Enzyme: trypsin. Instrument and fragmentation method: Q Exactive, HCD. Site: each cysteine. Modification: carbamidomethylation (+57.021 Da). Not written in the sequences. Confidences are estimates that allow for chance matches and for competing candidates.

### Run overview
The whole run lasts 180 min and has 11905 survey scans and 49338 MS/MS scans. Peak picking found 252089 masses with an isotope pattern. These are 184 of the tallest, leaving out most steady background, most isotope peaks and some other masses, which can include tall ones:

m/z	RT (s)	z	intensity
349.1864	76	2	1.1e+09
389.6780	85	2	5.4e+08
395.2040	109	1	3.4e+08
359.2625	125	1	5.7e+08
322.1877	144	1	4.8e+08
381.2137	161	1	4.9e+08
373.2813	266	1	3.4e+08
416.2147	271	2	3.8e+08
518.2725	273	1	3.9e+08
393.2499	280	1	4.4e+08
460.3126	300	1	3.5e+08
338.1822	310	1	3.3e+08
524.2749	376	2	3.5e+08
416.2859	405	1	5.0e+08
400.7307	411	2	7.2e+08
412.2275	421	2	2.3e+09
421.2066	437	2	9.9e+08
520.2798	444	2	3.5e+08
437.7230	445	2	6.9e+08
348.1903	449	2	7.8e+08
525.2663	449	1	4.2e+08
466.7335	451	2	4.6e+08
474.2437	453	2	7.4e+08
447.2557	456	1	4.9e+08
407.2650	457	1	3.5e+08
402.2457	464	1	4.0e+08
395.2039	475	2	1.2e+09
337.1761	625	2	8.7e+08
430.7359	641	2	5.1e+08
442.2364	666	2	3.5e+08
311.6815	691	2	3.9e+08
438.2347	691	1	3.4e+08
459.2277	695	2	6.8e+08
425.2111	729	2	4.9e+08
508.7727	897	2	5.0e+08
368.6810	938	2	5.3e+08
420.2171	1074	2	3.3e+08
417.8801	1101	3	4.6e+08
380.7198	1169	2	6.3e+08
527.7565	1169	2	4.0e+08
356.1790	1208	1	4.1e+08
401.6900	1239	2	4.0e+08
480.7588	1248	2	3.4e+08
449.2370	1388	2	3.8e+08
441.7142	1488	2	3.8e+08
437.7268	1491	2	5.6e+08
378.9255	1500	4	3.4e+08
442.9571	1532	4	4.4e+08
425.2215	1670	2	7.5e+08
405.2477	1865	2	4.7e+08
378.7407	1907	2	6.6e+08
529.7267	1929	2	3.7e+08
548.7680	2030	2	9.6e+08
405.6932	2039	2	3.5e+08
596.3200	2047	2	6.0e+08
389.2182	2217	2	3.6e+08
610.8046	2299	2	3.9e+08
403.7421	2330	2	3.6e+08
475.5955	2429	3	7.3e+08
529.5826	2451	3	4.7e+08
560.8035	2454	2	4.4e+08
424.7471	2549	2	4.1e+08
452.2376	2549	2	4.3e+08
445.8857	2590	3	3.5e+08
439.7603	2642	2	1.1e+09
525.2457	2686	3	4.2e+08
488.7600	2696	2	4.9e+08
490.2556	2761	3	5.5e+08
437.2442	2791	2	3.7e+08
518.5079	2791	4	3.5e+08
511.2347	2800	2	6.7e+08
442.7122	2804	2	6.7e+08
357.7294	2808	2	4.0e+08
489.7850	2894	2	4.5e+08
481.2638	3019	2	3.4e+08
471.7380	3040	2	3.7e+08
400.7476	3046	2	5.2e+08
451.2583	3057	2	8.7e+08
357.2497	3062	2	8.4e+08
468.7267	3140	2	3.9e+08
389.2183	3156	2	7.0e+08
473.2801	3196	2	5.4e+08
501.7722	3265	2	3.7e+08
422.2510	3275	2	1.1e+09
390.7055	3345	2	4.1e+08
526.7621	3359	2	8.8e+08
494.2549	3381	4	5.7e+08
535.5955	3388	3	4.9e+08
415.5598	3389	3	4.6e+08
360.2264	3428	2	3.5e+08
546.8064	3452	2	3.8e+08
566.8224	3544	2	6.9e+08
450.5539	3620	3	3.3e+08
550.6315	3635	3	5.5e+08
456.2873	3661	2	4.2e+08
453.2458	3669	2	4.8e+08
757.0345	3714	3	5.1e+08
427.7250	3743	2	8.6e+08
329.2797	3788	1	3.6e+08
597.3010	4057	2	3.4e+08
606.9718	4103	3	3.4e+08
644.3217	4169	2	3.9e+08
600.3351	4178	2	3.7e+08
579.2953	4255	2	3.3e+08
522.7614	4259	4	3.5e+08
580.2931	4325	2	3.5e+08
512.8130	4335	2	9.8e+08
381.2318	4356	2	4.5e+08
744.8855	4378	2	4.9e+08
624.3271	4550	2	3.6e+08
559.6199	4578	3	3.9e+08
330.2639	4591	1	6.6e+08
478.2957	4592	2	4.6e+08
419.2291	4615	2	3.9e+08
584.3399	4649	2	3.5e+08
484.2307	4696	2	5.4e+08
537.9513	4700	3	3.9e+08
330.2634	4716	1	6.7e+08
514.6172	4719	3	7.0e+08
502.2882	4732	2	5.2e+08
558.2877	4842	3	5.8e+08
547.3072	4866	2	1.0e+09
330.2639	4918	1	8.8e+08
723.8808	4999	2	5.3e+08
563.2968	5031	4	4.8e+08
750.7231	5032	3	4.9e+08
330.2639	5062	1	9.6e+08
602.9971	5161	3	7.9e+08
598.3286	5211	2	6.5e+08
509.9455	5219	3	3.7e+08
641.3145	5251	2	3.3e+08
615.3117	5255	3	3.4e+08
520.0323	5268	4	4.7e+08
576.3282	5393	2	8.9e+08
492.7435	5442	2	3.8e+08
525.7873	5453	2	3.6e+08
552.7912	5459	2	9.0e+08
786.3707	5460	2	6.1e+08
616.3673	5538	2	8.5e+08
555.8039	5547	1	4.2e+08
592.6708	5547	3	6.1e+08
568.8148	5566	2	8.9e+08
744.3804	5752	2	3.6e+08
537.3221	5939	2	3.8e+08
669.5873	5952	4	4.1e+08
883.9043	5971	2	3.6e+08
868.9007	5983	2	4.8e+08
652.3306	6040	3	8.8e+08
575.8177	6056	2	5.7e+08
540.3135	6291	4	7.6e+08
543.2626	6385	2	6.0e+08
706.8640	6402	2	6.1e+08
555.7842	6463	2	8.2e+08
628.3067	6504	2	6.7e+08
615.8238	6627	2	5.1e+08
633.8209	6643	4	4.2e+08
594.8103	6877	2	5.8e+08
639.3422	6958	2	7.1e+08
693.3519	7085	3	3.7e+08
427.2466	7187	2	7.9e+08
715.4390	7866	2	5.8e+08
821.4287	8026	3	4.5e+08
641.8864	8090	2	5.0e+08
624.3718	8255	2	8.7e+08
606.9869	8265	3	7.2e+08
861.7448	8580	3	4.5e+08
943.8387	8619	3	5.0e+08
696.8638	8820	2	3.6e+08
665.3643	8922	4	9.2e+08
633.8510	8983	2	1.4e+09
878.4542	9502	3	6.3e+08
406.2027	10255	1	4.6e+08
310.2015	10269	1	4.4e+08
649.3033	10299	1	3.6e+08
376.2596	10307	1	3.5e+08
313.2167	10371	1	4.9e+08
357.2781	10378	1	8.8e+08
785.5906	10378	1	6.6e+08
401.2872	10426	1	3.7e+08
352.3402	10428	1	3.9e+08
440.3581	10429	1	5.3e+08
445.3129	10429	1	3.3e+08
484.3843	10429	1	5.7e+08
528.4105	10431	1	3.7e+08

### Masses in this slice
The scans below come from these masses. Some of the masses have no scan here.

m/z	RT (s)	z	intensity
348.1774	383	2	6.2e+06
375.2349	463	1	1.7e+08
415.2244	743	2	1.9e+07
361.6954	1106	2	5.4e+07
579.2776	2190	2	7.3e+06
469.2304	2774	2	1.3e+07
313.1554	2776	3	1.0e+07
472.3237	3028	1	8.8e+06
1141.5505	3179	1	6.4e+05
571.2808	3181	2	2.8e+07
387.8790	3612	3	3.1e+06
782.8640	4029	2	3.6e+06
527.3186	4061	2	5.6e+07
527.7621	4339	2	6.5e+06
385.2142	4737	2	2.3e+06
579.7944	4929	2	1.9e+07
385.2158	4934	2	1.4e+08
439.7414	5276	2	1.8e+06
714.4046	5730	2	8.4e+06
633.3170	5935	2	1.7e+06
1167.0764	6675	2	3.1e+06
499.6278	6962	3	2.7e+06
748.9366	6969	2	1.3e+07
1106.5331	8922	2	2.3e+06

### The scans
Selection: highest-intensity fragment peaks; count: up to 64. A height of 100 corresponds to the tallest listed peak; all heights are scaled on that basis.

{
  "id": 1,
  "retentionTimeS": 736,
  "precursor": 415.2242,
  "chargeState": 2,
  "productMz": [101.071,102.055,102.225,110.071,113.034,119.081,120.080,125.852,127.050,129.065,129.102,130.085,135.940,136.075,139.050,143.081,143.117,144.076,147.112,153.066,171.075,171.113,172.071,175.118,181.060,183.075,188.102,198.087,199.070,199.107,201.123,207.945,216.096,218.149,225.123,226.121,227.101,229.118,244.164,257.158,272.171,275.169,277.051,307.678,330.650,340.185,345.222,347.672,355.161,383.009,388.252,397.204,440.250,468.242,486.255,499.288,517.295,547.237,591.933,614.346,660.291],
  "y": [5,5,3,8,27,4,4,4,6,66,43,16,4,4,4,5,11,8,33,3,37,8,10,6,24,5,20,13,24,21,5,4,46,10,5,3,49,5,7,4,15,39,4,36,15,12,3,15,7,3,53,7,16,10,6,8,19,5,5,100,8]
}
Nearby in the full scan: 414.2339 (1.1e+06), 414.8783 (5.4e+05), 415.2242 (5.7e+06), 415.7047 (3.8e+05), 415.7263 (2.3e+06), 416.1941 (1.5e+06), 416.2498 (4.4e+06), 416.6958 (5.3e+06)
Possible peptides:
1. TNPELGAK (prob. 99%)
Fragment matches: {"101.071": "GA-CO internal", "102.055": "immonium E", "129.065": "GA internal", "129.102": "y1-H2O", "130.085": "y1-NH3", "143.117": "LG-CO internal", "147.112": "y1", "171.113": "LG internal", "188.102": "a2", "198.087": "b2-H2O", "199.070": "b2-NH3", "199.107": "PE-CO internal", "201.123": "y2-NH3", "216.096": "b2", "218.149": "y2", "227.101": "PE internal", "257.158": "y3-H2O", "275.169": "y3", "307.678": "y6^2", "340.185": "PEL internal", "388.252": "y4", "397.204": "PELG internal", "468.242": "PELGA internal", "499.288": "y5-H2O", "517.295": "y5", "614.346": "y6"}

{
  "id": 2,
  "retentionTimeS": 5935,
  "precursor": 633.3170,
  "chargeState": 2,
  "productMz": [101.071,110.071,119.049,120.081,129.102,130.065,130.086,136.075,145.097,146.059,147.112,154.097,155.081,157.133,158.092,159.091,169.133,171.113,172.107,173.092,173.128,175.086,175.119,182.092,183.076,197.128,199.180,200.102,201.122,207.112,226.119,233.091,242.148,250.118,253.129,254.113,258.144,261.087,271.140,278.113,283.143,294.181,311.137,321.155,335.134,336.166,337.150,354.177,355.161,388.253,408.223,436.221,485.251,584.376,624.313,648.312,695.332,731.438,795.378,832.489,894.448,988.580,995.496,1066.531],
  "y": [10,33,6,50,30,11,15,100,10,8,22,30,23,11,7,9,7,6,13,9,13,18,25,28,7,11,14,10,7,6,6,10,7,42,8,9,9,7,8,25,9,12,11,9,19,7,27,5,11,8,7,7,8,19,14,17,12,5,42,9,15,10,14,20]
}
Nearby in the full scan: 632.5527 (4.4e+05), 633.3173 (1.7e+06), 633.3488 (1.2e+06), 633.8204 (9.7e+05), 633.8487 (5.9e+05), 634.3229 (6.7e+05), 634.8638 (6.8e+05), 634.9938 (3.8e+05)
Possible peptides:
1. QAATVFYFYR (prob. 99%)
Fragment matches: {"101.071": "a1", "120.081": "immonium F", "136.075": "immonium Y", "145.097": "AT-CO internal", "155.081": "AT-H2O internal", "158.092": "y1-NH3", "172.107": "a2", "173.092": "AT internal", "173.128": "TV-CO internal", "175.119": "y1", "182.092": "b2-H2O", "183.076": "b2-NH3", "200.102": "b2", "201.122": "TV internal", "253.129": "b3-H2O", "254.113": "b3-NH3", "271.140": "b3", "283.143": "FY-CO internal", "311.137": "FY internal", "321.155": "y2-NH3", "354.177": "b4-H2O", "355.161": "b4-NH3", "485.251": "y3", "624.313": "precursor-H2O^2", "648.312": "y4", "795.378": "y5", "894.448": "y6", "995.496": "y7", "1066.531": "y8"}

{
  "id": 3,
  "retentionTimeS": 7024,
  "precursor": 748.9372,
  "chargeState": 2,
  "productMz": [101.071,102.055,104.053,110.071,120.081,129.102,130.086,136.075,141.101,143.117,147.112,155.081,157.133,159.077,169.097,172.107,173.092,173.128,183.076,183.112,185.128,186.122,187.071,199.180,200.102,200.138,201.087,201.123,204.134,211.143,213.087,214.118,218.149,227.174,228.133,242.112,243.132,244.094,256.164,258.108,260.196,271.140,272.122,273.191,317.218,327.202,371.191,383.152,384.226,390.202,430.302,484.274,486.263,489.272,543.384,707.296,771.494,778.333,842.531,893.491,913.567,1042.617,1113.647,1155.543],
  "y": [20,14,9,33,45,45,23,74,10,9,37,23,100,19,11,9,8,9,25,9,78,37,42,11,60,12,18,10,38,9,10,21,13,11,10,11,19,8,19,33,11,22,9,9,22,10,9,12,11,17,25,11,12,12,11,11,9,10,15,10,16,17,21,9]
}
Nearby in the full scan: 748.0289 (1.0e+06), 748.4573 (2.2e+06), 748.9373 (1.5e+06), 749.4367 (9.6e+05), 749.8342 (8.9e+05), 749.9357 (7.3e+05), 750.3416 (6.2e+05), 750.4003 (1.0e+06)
Possible peptides:
1. AIAQAEAADIILLGK (prob. 99%)
Fragment matches: {"101.071": "immonium Q", "102.055": "immonium E", "129.102": "y1-H2O", "130.086": "y1-NH3", "147.112": "y1", "157.133": "a2", "185.128": "b2", "186.122": "y2-H2O", "204.134": "y2", "256.164": "b3", "258.108": "AAD internal", "271.140": "AQA internal", "272.122": "AEA internal", "317.218": "y3", "371.191": "AADI internal", "384.226": "b4", "430.302": "y4", "543.384": "y5", "771.494": "y7", "842.531": "y8", "913.567": "y9", "1042.617": "y10", "1113.647": "y11"}

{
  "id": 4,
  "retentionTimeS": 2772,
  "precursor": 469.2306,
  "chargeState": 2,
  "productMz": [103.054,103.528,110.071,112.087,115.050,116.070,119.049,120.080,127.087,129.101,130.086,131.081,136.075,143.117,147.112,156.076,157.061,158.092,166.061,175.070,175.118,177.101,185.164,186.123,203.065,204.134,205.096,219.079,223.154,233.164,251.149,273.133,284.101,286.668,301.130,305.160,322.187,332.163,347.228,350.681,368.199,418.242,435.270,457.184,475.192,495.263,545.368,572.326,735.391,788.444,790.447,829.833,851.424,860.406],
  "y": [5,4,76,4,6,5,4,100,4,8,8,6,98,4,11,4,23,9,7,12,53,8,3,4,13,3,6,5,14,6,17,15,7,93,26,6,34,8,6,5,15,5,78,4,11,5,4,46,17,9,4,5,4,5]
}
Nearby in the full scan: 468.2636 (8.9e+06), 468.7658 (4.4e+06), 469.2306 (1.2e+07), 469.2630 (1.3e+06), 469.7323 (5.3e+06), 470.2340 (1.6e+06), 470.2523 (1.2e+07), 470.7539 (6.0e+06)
Possible peptides:
1. SDYHLFR (prob. 95%)
Fragment matches: {"110.071": "immonium H", "112.087": "immonium R-NH3", "120.080": "immonium F", "136.075": "immonium Y", "158.092": "y1-NH3", "175.070": "a2", "175.118": "y1", "203.065": "b2", "223.154": "HL-CO internal", "251.149": "HL internal", "273.133": "YH-CO internal", "286.668": "y4^2", "301.130": "YH internal", "305.160": "y2-NH3", "322.187": "y2", "368.199": "y5^2", "418.242": "y3-NH3", "435.270": "y3", "572.326": "y4", "735.391": "y5"}

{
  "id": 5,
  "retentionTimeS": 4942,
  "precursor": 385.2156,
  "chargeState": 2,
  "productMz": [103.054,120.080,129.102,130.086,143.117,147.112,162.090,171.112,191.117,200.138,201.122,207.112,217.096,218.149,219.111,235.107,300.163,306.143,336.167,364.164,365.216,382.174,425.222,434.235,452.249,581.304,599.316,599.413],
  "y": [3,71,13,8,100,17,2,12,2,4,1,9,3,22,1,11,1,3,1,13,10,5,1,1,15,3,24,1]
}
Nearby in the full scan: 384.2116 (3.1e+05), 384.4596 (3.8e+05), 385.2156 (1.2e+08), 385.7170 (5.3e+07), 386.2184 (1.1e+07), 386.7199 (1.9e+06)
Possible peptides:
1. GLFSFAK (prob. 95%)
Fragment matches: {"120.080": "immonium F", "129.102": "y1-H2O", "130.086": "y1-NH3", "143.117": "a2", "147.112": "y1", "171.112": "b2", "191.117": "FA-CO internal", "200.138": "y2-H2O", "201.122": "y2-NH3", "207.112": "FS-CO internal", "217.096": "FS-H2O internal", "218.149": "y2", "219.111": "FA internal", "235.107": "FS internal", "300.163": "y5^2", "306.143": "SFA internal", "364.164": "FSF-H2O internal", "365.216": "y3", "382.174": "FSF internal", "434.235": "y4-H2O", "452.249": "y4", "581.304": "y5-H2O", "599.316": "y5"}

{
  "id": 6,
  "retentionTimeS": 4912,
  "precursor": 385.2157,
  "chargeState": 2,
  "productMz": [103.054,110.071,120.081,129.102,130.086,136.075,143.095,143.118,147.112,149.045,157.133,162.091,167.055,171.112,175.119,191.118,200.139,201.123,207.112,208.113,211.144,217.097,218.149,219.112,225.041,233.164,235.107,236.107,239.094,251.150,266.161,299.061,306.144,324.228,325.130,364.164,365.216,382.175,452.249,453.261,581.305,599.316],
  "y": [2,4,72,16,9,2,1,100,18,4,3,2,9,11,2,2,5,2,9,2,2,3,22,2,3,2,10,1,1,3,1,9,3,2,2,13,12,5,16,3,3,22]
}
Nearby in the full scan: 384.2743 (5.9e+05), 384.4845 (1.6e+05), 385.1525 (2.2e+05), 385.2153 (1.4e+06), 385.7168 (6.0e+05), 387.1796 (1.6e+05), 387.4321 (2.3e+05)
The same precursor as scan 5. The peaks in common include scan 5's b2, y1, y2, y3, y4 and y5.
Possible peptides:
1. GLFSFAK (prob. 90%)
Fragment matches: {"120.081": "immonium F", "129.102": "y1-H2O", "130.086": "y1-NH3", "143.118": "a2", "147.112": "y1", "171.112": "b2", "191.118": "FA-CO internal", "200.139": "y2-H2O", "201.123": "y2-NH3", "207.112": "FS-CO internal", "217.097": "FS-H2O internal", "218.149": "y2", "219.112": "FA internal", "235.107": "FS internal", "306.144": "SFA internal", "364.164": "FSF-H2O internal", "365.216": "y3", "382.175": "FSF internal", "452.249": "y4", "581.305": "y5-H2O", "599.316": "y5"}

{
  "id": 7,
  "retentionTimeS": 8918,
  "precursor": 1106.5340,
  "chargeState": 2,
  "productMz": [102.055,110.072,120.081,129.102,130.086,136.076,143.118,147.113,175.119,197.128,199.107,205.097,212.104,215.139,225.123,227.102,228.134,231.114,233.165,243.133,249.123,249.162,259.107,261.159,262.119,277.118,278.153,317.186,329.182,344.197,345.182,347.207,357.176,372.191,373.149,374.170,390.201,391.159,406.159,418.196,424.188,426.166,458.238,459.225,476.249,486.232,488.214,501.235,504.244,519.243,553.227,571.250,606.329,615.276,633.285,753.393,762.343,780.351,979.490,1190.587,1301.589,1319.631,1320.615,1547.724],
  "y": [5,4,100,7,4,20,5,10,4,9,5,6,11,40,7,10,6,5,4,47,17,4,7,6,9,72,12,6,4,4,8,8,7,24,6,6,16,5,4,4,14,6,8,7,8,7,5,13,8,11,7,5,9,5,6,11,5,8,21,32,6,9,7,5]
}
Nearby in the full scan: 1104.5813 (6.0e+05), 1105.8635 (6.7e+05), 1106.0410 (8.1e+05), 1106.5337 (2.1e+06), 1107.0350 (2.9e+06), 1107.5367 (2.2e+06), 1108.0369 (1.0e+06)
Possible peptides:
1. EIFEFGGIEPNPEFNTLMK (prob. 99%)
Fragment matches: {"102.055": "a1", "120.081": "immonium F", "129.102": "y1-H2O", "130.086": "y1-NH3", "147.113": "y1", "199.107": "EP-CO internal", "205.097": "FG internal", "212.104": "PN internal", "215.139": "a2", "225.123": "b2-H2O", "227.102": "EP internal", "228.134": "GGI internal", "233.165": "IF-CO internal", "243.133": "b2", "249.123": "FE-CO internal", "259.107": "FE-H2O internal", "261.159": "IF internal", "262.119": "FN internal", "277.118": "FE internal", "278.153": "y2", "329.182": "NTL internal", "357.176": "GGIE internal", "372.191": "b3-H2O", "373.149": "EFN-H2O internal", "374.170": "PEF internal", "390.201": "b3", "391.159": "EFN internal", "424.188": "FEF internal", "476.249": "FNTL internal", "488.214": "NPEF internal", "501.235": "b4-H2O", "519.243": "b4", "606.329": "y5", "753.393": "y6", "762.343": "b7-H2O", "780.351": "b7", "979.490": "y8", "1190.587": "y10", "1319.631": "y11"}

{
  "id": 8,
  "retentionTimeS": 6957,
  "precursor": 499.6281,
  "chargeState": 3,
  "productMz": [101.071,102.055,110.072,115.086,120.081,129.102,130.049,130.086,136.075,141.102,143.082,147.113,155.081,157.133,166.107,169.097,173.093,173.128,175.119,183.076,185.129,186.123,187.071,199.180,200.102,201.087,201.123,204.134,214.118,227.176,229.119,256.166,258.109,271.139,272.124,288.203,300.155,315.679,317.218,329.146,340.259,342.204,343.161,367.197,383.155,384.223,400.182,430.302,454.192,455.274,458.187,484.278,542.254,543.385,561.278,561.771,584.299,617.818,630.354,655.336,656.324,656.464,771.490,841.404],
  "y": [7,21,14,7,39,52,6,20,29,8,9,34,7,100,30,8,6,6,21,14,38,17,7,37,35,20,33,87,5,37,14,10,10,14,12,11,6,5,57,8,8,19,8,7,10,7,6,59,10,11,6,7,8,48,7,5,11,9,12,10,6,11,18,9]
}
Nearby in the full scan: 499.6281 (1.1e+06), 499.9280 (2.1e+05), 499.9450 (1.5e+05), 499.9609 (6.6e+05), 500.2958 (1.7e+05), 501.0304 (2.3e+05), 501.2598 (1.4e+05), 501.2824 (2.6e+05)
The same neutral mass as scan 3, at another charge. The peaks in common include scan 3's b3, b4, y1, y2, y3, y4, y5 and y7.
Possible peptides:
1. AIAQAEAADIILLGK (prob. 99%)
Fragment matches: {"101.071": "immonium Q", "102.055": "immonium E", "115.086": "AA-CO internal", "129.102": "y1-H2O", "130.086": "y1-NH3", "143.082": "AA internal", "147.113": "y1", "157.133": "a2", "173.093": "AE-CO internal", "183.076": "AE-H2O internal", "185.129": "b2", "186.123": "y2-H2O", "187.071": "AD internal", "199.180": "II-CO internal", "200.102": "AQ internal", "201.087": "AE internal", "201.123": "DI-CO internal", "204.134": "y2", "227.176": "II internal", "229.119": "DI internal", "256.166": "b3", "258.109": "AAD internal", "271.139": "AQA internal", "272.124": "AEA internal", "300.155": "ADI internal", "317.218": "y3", "329.146": "QAE internal", "340.259": "IIL internal", "342.204": "DII internal", "343.161": "AEAA internal", "367.197": "b4-NH3", "384.223": "b4", "400.182": "AQAE internal", "430.302": "y4", "543.385": "y5", "584.299": "b6", "655.336": "b7", "656.464": "y6", "771.490": "y7", "841.404": "b9"}

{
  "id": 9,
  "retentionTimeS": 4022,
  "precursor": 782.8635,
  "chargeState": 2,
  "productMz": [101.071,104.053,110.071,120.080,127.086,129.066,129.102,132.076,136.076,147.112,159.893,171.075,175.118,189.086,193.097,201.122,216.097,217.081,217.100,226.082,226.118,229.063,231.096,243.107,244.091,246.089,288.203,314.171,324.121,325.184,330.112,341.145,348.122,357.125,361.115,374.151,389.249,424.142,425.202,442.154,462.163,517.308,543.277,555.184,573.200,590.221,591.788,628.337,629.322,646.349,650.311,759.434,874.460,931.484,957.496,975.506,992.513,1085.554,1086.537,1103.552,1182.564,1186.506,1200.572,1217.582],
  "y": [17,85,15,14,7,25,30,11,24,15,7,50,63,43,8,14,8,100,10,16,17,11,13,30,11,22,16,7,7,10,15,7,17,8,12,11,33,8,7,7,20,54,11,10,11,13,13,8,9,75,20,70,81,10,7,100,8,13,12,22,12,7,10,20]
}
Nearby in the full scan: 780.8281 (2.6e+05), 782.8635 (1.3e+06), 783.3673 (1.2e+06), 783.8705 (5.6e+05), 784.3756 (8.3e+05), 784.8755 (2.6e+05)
Possible peptides:
1. TDMNQTDIEQTIR (prob. 99%)
Fragment matches: {"101.071": "immonium Q", "104.053": "immonium M", "175.118": "y1", "189.086": "a2", "217.081": "b2", "243.107": "NQ internal", "246.089": "MN internal", "288.203": "y2", "330.112": "b3-H2O", "348.122": "b3", "361.115": "DMN internal", "374.151": "MNQ internal", "389.249": "y3", "462.163": "b4", "517.308": "y4", "543.277": "y9-H2O^2", "573.200": "b5-NH3", "590.221": "b5", "628.337": "y5-H2O", "629.322": "y5-NH3", "646.349": "y5", "759.434": "y6", "874.460": "y7", "957.496": "y8-H2O", "975.506": "y8", "1085.554": "y9-H2O", "1086.537": "y9-NH3", "1200.572": "y10-NH3"}

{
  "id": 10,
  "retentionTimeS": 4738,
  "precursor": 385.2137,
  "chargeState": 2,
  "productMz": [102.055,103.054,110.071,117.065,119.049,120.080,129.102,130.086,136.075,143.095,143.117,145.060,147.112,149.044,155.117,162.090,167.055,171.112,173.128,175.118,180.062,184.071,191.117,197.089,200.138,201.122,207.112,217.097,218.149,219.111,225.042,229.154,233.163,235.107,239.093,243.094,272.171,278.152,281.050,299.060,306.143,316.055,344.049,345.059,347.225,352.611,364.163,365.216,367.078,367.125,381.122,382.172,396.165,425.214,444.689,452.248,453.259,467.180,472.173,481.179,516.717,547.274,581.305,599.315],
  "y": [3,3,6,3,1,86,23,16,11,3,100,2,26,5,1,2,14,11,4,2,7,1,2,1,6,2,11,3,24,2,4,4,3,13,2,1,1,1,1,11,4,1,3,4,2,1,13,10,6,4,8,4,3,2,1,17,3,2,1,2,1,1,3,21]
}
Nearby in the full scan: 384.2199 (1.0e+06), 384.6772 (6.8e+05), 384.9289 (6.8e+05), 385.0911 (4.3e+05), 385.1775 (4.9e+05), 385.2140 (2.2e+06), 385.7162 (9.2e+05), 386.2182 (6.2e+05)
The same precursor as scan 5, but 3 min earlier. Shared peaks include scan 5's b2, y1, y2, y3, y4 and y5.
Possible peptides:
1. GLFSFAK (prob. 90%)
Fragment matches: {"120.080": "immonium F", "129.102": "y1-H2O", "130.086": "y1-NH3", "143.117": "a2", "147.112": "y1", "171.112": "b2", "191.117": "FA-CO internal", "200.138": "y2-H2O", "201.122": "y2-NH3", "207.112": "FS-CO internal", "217.097": "FS-H2O internal", "218.149": "y2", "219.111": "FA internal", "235.107": "FS internal", "306.143": "SFA internal", "364.163": "FSF-H2O internal", "365.216": "y3", "382.172": "FSF internal", "452.248": "y4", "581.305": "y5-H2O", "599.315": "y5"}

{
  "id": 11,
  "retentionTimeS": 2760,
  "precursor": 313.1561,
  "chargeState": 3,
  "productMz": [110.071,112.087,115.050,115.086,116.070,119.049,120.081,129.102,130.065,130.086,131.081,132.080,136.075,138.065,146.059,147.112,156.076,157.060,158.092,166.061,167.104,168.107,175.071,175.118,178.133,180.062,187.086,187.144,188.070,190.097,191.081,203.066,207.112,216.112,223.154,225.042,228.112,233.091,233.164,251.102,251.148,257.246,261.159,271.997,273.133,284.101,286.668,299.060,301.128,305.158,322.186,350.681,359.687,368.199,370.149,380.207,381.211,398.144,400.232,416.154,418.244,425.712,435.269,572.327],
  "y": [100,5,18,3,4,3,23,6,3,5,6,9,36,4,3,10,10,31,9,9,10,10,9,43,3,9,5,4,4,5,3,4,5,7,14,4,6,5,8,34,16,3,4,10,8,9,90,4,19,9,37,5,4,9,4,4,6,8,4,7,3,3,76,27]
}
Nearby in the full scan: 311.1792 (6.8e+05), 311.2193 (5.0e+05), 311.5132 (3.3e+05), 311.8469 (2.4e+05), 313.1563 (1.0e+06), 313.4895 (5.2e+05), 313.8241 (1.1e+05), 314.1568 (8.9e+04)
The same neutral mass as scan 4, in a different charge state and at about the same time. The peaks in common include scan 4's b2, y1, y2, y3, y4, y4^2 and y5^2.
Possible peptides:
1. SDYHLFR (prob. 99%)
Fragment matches: {"110.071": "immonium H", "112.087": "immonium R-NH3", "120.081": "immonium F", "136.075": "immonium Y", "158.092": "y1-NH3", "175.071": "a2", "175.118": "y1", "203.066": "b2", "223.154": "HL-CO internal", "233.164": "LF-CO internal", "251.148": "HL internal", "261.159": "LF internal", "273.133": "YH-CO internal", "286.668": "y4^2", "301.128": "YH internal", "305.158": "y2-NH3", "322.186": "y2", "359.687": "y5-NH3^2", "368.199": "y5^2", "416.154": "DYH internal", "418.244": "y3-NH3", "425.712": "y6^2", "435.269": "y3", "572.327": "y4"}

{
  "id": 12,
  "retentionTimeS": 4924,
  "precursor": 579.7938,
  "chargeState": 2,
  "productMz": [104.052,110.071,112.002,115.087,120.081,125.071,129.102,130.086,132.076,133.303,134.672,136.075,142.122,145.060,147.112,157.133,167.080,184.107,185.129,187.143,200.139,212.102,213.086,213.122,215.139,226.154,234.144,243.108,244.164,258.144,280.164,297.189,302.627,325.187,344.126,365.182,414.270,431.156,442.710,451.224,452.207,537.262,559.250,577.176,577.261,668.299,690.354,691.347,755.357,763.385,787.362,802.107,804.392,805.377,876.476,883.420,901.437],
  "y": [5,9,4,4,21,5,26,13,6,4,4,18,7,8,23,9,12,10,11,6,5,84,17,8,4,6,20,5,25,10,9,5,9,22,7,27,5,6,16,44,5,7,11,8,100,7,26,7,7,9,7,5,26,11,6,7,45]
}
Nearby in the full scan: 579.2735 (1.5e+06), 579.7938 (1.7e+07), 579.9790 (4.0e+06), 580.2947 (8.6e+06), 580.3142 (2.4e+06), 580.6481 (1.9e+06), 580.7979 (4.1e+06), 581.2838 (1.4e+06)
Possible peptides:
1. SGLPNLPDMSK (prob. 99%)
Fragment matches: {"104.052": "immonium M", "129.102": "y1-H2O", "130.086": "y1-NH3", "145.060": "b2", "147.112": "y1", "184.107": "PN-CO internal", "212.102": "PN internal", "213.086": "PD internal", "234.144": "y2", "258.144": "b3", "325.187": "LPN internal", "344.126": "PDM internal", "365.182": "y3", "431.156": "PDMS internal", "442.710": "y8-NH3^2", "451.224": "y8^2", "452.207": "b5-NH3", "537.262": "PNLPD internal", "559.250": "y5-H2O", "577.261": "y5", "787.362": "y7-NH3", "804.392": "y7", "901.437": "y8"}

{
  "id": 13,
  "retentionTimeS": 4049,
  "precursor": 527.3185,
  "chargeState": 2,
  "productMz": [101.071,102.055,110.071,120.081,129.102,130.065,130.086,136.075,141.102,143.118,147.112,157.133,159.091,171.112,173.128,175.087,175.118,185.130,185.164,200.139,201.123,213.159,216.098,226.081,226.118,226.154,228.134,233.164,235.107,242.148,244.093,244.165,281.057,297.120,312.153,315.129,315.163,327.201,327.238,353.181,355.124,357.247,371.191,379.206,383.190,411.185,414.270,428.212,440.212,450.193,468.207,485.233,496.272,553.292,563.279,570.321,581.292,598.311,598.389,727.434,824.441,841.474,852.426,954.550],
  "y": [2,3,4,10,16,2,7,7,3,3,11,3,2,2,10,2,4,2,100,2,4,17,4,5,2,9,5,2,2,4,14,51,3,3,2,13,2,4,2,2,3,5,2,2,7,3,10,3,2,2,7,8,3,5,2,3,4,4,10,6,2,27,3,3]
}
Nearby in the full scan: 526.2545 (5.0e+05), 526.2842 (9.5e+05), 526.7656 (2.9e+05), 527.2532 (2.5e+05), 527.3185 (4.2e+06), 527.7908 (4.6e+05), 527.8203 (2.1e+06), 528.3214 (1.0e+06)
Possible peptides:
1. VINEALGLPK (prob. 99%)
Fragment matches: {"102.055": "immonium E", "129.102": "y1-H2O", "130.086": "y1-NH3", "143.118": "LG-CO internal", "147.112": "y1", "171.112": "LG internal", "185.164": "a2", "200.139": "IN-CO internal", "213.159": "b2", "216.098": "NE-CO internal", "226.081": "NE-H2O internal", "226.154": "y2-H2O", "228.134": "IN internal", "242.148": "ALG internal", "244.093": "NE internal", "244.165": "y2", "297.120": "NEA-H2O internal", "315.129": "NEA internal", "327.201": "b3", "357.247": "y3", "371.191": "EALG internal", "414.270": "y4", "428.212": "INEA internal", "598.389": "y6", "727.434": "y7", "824.441": "y8-NH3", "841.474": "y8", "954.550": "y9"}

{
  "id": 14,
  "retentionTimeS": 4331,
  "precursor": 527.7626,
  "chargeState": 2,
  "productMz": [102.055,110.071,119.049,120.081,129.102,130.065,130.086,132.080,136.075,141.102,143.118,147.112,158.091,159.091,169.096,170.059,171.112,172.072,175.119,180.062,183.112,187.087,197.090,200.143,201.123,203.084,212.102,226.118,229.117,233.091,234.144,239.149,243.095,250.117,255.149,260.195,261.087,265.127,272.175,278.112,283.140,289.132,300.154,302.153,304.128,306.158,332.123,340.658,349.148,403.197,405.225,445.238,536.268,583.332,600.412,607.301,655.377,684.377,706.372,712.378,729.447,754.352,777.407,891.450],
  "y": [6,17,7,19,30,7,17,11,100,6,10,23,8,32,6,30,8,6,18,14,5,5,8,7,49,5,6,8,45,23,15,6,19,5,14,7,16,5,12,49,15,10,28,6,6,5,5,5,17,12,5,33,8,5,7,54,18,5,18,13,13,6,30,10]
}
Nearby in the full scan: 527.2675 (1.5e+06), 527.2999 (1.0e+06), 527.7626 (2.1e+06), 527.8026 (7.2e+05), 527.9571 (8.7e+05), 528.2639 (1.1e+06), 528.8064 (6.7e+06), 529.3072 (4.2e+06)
Possible peptides:
1. YNAVAMVMR (prob. 99%)
Fragment matches: {"136.075": "immonium Y", "158.091": "y1-NH3", "175.119": "y1", "250.117": "a2", "261.087": "b2-NH3", "278.112": "b2", "289.132": "y2-NH3", "302.153": "VAM internal", "306.158": "y2", "332.123": "b3-NH3", "349.148": "b3", "405.225": "y3", "536.268": "y4", "607.301": "y5", "706.372": "y6", "777.407": "y7", "891.450": "y8"}

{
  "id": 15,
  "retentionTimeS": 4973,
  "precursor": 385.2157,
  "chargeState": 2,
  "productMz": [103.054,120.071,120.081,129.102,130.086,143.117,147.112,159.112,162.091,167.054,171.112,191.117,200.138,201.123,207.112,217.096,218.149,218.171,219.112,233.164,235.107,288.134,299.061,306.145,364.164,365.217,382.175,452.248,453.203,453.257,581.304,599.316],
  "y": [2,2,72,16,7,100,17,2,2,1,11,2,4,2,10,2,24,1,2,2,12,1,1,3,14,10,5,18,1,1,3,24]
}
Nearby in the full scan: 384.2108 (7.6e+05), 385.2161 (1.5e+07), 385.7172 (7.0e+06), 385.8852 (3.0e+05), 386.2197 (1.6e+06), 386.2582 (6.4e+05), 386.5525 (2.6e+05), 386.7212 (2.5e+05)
Same precursor as scan 6. Shared peaks include that scan's b2, y1, y2, y3, y4 and y5.
Possible peptides:
1. GLFSFAK (prob. 95%)
Fragment matches: {"120.081": "immonium F", "129.102": "y1-H2O", "130.086": "y1-NH3", "143.117": "a2", "147.112": "y1", "171.112": "b2", "191.117": "FA-CO internal", "200.138": "y2-H2O", "201.123": "y2-NH3", "207.112": "FS-CO internal", "217.096": "FS-H2O internal", "218.149": "y2", "219.112": "FA internal", "235.107": "FS internal", "288.134": "SFA-H2O internal", "306.145": "SFA internal", "364.164": "FSF-H2O internal", "365.217": "y3", "382.175": "FSF internal", "452.248": "y4", "581.304": "y5-H2O", "599.316": "y5"}

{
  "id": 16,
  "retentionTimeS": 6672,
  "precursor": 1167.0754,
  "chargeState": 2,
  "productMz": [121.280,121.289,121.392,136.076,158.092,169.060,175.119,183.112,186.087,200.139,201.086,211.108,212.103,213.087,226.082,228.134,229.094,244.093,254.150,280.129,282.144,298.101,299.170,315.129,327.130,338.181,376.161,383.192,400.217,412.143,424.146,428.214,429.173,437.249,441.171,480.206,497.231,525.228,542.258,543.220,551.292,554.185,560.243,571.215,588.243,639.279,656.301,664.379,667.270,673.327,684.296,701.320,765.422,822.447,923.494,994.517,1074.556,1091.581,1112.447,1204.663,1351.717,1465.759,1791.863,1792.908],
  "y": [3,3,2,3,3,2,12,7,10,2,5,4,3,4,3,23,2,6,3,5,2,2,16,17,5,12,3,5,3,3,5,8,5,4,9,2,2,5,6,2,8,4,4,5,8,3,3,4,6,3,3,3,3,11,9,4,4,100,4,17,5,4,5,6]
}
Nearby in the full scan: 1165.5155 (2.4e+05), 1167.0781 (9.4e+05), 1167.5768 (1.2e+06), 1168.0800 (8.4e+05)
Possible peptides:
1. INAENPDNNFLPATGTLNVYR (prob. 99%)
Fragment matches: {"136.076": "immonium Y", "158.092": "y1-NH3", "175.119": "y1", "186.087": "NA internal", "200.139": "a2", "201.086": "AE internal", "211.108": "b2-NH3", "212.103": "NP internal", "213.087": "PD internal", "226.082": "EN-H2O internal", "228.134": "b2", "229.094": "NN internal", "244.093": "EN internal", "282.144": "b3-NH3", "299.170": "b3", "315.129": "NAE internal", "327.130": "NPD internal", "338.181": "y2", "376.161": "NNF internal", "400.217": "a4", "428.214": "b4", "429.173": "NAEN internal", "437.249": "y3", "441.171": "NPDN internal", "525.228": "b5-NH3", "542.258": "b5", "551.292": "y4", "588.243": "PDNNF internal", "664.379": "y5", "701.320": "PDNNFL internal", "765.422": "y6", "822.447": "y7", "923.494": "y8", "994.517": "y9", "1074.556": "y10-NH3", "1091.581": "y10", "1112.447": "b10-NH3", "1204.663": "y11", "1351.717": "y12", "1465.759": "y13"}

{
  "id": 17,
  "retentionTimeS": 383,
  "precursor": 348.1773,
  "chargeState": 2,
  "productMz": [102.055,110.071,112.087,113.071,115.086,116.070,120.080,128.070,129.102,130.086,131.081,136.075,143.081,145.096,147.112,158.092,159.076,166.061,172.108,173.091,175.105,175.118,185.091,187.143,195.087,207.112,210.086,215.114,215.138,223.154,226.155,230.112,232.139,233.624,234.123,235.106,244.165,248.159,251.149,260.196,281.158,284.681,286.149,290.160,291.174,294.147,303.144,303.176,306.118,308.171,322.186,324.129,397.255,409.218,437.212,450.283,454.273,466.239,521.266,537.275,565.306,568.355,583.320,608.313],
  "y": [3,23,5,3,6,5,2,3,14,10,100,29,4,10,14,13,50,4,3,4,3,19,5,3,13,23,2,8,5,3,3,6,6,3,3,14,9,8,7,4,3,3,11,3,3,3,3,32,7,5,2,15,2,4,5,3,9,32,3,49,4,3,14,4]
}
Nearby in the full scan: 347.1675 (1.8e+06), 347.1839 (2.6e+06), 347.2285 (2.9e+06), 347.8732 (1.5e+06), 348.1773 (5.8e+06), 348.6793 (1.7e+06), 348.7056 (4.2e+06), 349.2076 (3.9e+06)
Possible peptides:
1. SAAYAGR (prob. 99%)
Fragment matches: {"112.087": "immonium R-NH3", "115.086": "AA-CO internal", "131.081": "a2", "136.075": "immonium Y", "143.081": "AA internal", "158.092": "y1-NH3", "159.076": "b2", "175.118": "y1", "207.112": "AY-CO internal", "215.114": "y2-NH3", "230.112": "b3", "232.139": "y2", "233.624": "y4^2", "235.106": "AY internal", "286.149": "y3-NH3", "303.176": "y3", "466.239": "y4", "537.275": "y5", "608.313": "y6"}

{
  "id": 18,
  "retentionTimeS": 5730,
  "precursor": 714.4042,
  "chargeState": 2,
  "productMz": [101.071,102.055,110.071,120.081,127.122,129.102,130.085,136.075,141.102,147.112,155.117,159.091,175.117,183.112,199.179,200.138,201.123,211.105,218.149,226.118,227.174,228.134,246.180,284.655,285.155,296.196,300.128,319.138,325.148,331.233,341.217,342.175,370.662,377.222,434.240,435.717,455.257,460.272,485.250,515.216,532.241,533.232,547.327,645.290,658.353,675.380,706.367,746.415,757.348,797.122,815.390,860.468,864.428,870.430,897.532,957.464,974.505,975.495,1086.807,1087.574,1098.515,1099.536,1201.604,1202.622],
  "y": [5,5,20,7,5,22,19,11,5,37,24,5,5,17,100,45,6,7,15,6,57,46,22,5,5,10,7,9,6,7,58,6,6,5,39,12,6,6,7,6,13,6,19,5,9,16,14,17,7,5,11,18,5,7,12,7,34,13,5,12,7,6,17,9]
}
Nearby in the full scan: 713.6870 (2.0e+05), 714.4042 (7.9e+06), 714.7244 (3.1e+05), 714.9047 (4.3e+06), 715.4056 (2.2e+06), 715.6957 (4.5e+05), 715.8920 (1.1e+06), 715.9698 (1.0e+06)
Possible peptides:
1. ILNLNNAQLGMVK (prob. 99%)
Fragment matches: {"101.071": "immonium Q", "129.102": "y1-H2O", "130.085": "y1-NH3", "147.112": "y1", "199.179": "a2", "200.138": "LN-CO internal", "227.174": "b2", "228.134": "LN internal", "246.180": "y2", "300.128": "NNA internal", "341.217": "b3", "342.175": "NLN internal", "377.222": "y3", "434.240": "y4", "455.257": "LNLN internal", "547.327": "y5", "658.353": "y6-NH3", "675.380": "y6", "746.415": "y7", "860.468": "y8", "957.464": "y9-NH3", "974.505": "y9", "1087.574": "y10"}

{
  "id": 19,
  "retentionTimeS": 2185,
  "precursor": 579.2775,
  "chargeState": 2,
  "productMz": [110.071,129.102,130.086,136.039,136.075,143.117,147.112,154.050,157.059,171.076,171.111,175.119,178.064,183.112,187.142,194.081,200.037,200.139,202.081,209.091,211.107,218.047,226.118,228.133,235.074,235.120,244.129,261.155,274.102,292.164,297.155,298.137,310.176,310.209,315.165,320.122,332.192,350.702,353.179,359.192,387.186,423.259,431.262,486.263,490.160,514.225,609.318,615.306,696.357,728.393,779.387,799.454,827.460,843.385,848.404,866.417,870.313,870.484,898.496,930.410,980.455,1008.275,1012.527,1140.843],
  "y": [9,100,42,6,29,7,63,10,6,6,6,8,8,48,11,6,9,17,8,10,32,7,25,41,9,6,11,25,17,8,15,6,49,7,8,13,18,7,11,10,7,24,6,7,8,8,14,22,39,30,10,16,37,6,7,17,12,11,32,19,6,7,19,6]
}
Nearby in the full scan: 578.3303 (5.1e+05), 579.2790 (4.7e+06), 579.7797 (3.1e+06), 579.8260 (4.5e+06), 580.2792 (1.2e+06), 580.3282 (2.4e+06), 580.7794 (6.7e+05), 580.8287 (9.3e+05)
Possible peptides:
1. LNSM[+15.9949]SADIYK (prob. 99%)
Fragment matches: {"129.102": "y1-H2O", "130.086": "y1-NH3", "136.075": "immonium Y", "147.112": "y1", "200.139": "a2", "211.107": "b2-NH3", "228.133": "b2", "274.102": "SAD internal", "292.164": "y2-H2O", "297.155": "b3-H2O", "298.137": "b3-NH3", "310.176": "y2", "315.165": "b3", "387.186": "SADI internal", "423.259": "y3", "514.225": "y9-NH3^2", "609.318": "y5", "696.357": "y6", "779.387": "y7-CH4SO", "843.385": "y7", "866.417": "y8-CH4SO", "930.410": "y8"}

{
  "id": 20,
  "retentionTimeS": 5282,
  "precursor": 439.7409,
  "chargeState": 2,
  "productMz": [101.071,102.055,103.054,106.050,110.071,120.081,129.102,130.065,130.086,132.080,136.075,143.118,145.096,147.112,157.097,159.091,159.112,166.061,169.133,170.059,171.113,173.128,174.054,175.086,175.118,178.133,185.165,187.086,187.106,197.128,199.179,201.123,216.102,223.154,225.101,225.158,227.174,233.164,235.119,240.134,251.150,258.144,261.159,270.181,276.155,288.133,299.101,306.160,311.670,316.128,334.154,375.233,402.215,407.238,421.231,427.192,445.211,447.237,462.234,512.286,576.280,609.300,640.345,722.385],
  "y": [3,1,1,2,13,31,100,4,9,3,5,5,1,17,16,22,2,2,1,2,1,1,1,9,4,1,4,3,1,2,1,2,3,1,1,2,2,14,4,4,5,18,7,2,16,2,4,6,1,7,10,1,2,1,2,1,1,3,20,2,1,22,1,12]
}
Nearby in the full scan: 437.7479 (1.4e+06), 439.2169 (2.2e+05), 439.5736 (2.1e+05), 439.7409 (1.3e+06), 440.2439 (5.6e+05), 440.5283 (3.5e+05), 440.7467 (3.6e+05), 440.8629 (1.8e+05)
Possible peptides:
1. GVIFWEK (prob. 85%)
Fragment matches: {"102.055": "immonium E", "120.081": "immonium F", "129.102": "a2", "130.086": "y1-NH3", "147.112": "y1", "157.097": "b2", "159.091": "immonium W", "233.164": "IF-CO internal", "258.144": "y2-H2O", "261.159": "IF internal", "270.181": "b3", "276.155": "y2", "288.133": "WE-CO internal", "306.160": "FW-CO internal", "316.128": "WE internal", "334.154": "FW internal", "445.211": "y3-NH3", "447.237": "IFW internal", "462.234": "y3", "576.280": "IFWE internal", "609.300": "y4", "722.385": "y5"}

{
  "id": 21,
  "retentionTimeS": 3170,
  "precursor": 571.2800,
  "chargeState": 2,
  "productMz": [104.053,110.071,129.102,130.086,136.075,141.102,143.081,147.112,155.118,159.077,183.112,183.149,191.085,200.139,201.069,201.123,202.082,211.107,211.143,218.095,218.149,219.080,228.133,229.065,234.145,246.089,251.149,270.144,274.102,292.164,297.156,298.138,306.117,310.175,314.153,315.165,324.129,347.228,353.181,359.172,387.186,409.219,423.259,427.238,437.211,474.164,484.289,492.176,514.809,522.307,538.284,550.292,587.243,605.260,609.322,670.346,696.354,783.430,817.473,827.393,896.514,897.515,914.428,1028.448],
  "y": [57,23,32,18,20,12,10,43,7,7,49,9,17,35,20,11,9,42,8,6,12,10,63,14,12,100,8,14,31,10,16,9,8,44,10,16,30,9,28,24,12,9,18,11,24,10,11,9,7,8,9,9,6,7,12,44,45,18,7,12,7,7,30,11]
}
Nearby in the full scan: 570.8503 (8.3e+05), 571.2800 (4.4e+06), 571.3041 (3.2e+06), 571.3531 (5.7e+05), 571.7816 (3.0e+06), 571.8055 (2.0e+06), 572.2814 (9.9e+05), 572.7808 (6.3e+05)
Against scan 19, the neutral mass is about 16.00 Da lighter. Shared peaks include scan 19's b2, b3, y1, y2, y3, y5 and y6. Shifted by that mass: scan 19's y7 to 827.393, y8 to 914.428.
Possible peptides:
1. LNSMSADIYK (prob. 99%)
Fragment matches: {"104.053": "immonium M", "129.102": "y1-H2O", "130.086": "y1-NH3", "136.075": "immonium Y", "147.112": "y1", "200.139": "a2", "211.107": "b2-NH3", "228.133": "b2", "274.102": "SAD internal", "292.164": "y2-H2O", "297.156": "b3-H2O", "298.138": "b3-NH3", "310.175": "y2", "315.165": "b3", "387.186": "SADI internal", "423.259": "y3", "538.284": "y4", "587.243": "b6-NH3", "609.322": "y5", "696.354": "y6", "827.393": "y7", "914.428": "y8"}
Likely interfering peptide: MNLIGEHLSK (2+), giving y2 234.145, b2 246.089, y3 347.228, b3 359.172, y4 484.289, y6 670.346, y7 783.430, y8 896.514

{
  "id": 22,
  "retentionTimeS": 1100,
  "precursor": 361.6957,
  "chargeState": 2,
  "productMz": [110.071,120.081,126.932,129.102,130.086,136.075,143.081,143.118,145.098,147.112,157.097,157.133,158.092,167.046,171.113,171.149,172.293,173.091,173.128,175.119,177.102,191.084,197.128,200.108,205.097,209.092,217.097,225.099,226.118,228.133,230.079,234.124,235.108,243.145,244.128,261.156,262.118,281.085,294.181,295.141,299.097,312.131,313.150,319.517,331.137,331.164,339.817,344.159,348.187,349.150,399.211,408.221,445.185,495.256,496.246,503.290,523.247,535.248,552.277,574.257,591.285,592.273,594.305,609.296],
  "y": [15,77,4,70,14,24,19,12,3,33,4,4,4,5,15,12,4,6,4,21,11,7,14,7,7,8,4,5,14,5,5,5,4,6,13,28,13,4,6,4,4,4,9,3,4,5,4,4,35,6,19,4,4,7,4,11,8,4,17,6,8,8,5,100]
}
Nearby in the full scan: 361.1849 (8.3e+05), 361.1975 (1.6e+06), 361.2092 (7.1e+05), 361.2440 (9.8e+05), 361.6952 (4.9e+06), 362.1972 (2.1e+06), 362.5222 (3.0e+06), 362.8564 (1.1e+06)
Possible peptides:
1. GIGSNFK (prob. 60%)
2. IGGSNFK (prob. 20%)
Fragment matches, assuming the first: {"120.081": "immonium F", "129.102": "y1-H2O", "130.086": "y1-NH3", "143.118": "a2", "147.112": "y1", "171.113": "b2", "228.133": "b3", "294.181": "y2", "349.150": "SNF internal", "408.221": "y3", "495.256": "y4", "535.248": "y5-NH3", "552.277": "y5"}

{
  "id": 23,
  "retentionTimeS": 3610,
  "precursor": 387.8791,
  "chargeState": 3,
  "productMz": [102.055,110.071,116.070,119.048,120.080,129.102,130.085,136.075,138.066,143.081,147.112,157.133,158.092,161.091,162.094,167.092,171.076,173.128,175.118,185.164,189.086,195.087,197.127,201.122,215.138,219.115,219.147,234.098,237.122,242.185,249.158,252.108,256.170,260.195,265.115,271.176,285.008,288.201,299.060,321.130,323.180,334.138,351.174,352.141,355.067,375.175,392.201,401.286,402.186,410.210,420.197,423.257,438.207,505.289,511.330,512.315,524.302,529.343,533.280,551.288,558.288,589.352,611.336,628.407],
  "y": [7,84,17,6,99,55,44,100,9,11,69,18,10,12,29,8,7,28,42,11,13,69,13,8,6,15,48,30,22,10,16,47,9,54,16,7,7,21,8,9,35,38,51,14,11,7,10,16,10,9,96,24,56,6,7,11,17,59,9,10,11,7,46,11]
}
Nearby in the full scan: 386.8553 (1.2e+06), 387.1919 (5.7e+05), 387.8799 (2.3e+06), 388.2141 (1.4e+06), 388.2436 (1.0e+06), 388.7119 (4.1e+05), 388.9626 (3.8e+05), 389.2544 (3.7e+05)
Possible peptides: no reliable match

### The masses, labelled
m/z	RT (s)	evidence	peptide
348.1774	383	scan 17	SAAYAGR
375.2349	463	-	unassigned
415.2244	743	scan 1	TNPELGAK
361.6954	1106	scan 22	GIGSNFK (uncertain)
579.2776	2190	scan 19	LNSM[+15.9949]SADIYK
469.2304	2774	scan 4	SDYHLFR
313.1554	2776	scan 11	SDYHLFR
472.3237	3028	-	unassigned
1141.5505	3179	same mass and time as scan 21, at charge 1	LNSMSADIYK
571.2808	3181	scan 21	LNSMSADIYK
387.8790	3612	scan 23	unassigned
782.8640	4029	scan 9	TDMNQTDIEQTIR
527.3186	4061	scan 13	VINEALGLPK
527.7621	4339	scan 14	YNAVAMVMR
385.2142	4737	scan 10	GLFSFAK
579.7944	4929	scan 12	SGLPNLPDMSK
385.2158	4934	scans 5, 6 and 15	GLFSFAK
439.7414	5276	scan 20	GVIFWEK
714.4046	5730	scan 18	ILNLNNAQLGMVK
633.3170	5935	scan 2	QAATVFYFYR
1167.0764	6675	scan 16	INAENPDNNFLPATGTLNVYR
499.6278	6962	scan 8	AIAQAEAADIILLGK
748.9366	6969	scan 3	AIAQAEAADIILLGK
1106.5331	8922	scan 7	EIFEFGGIEPNPEFNTLMK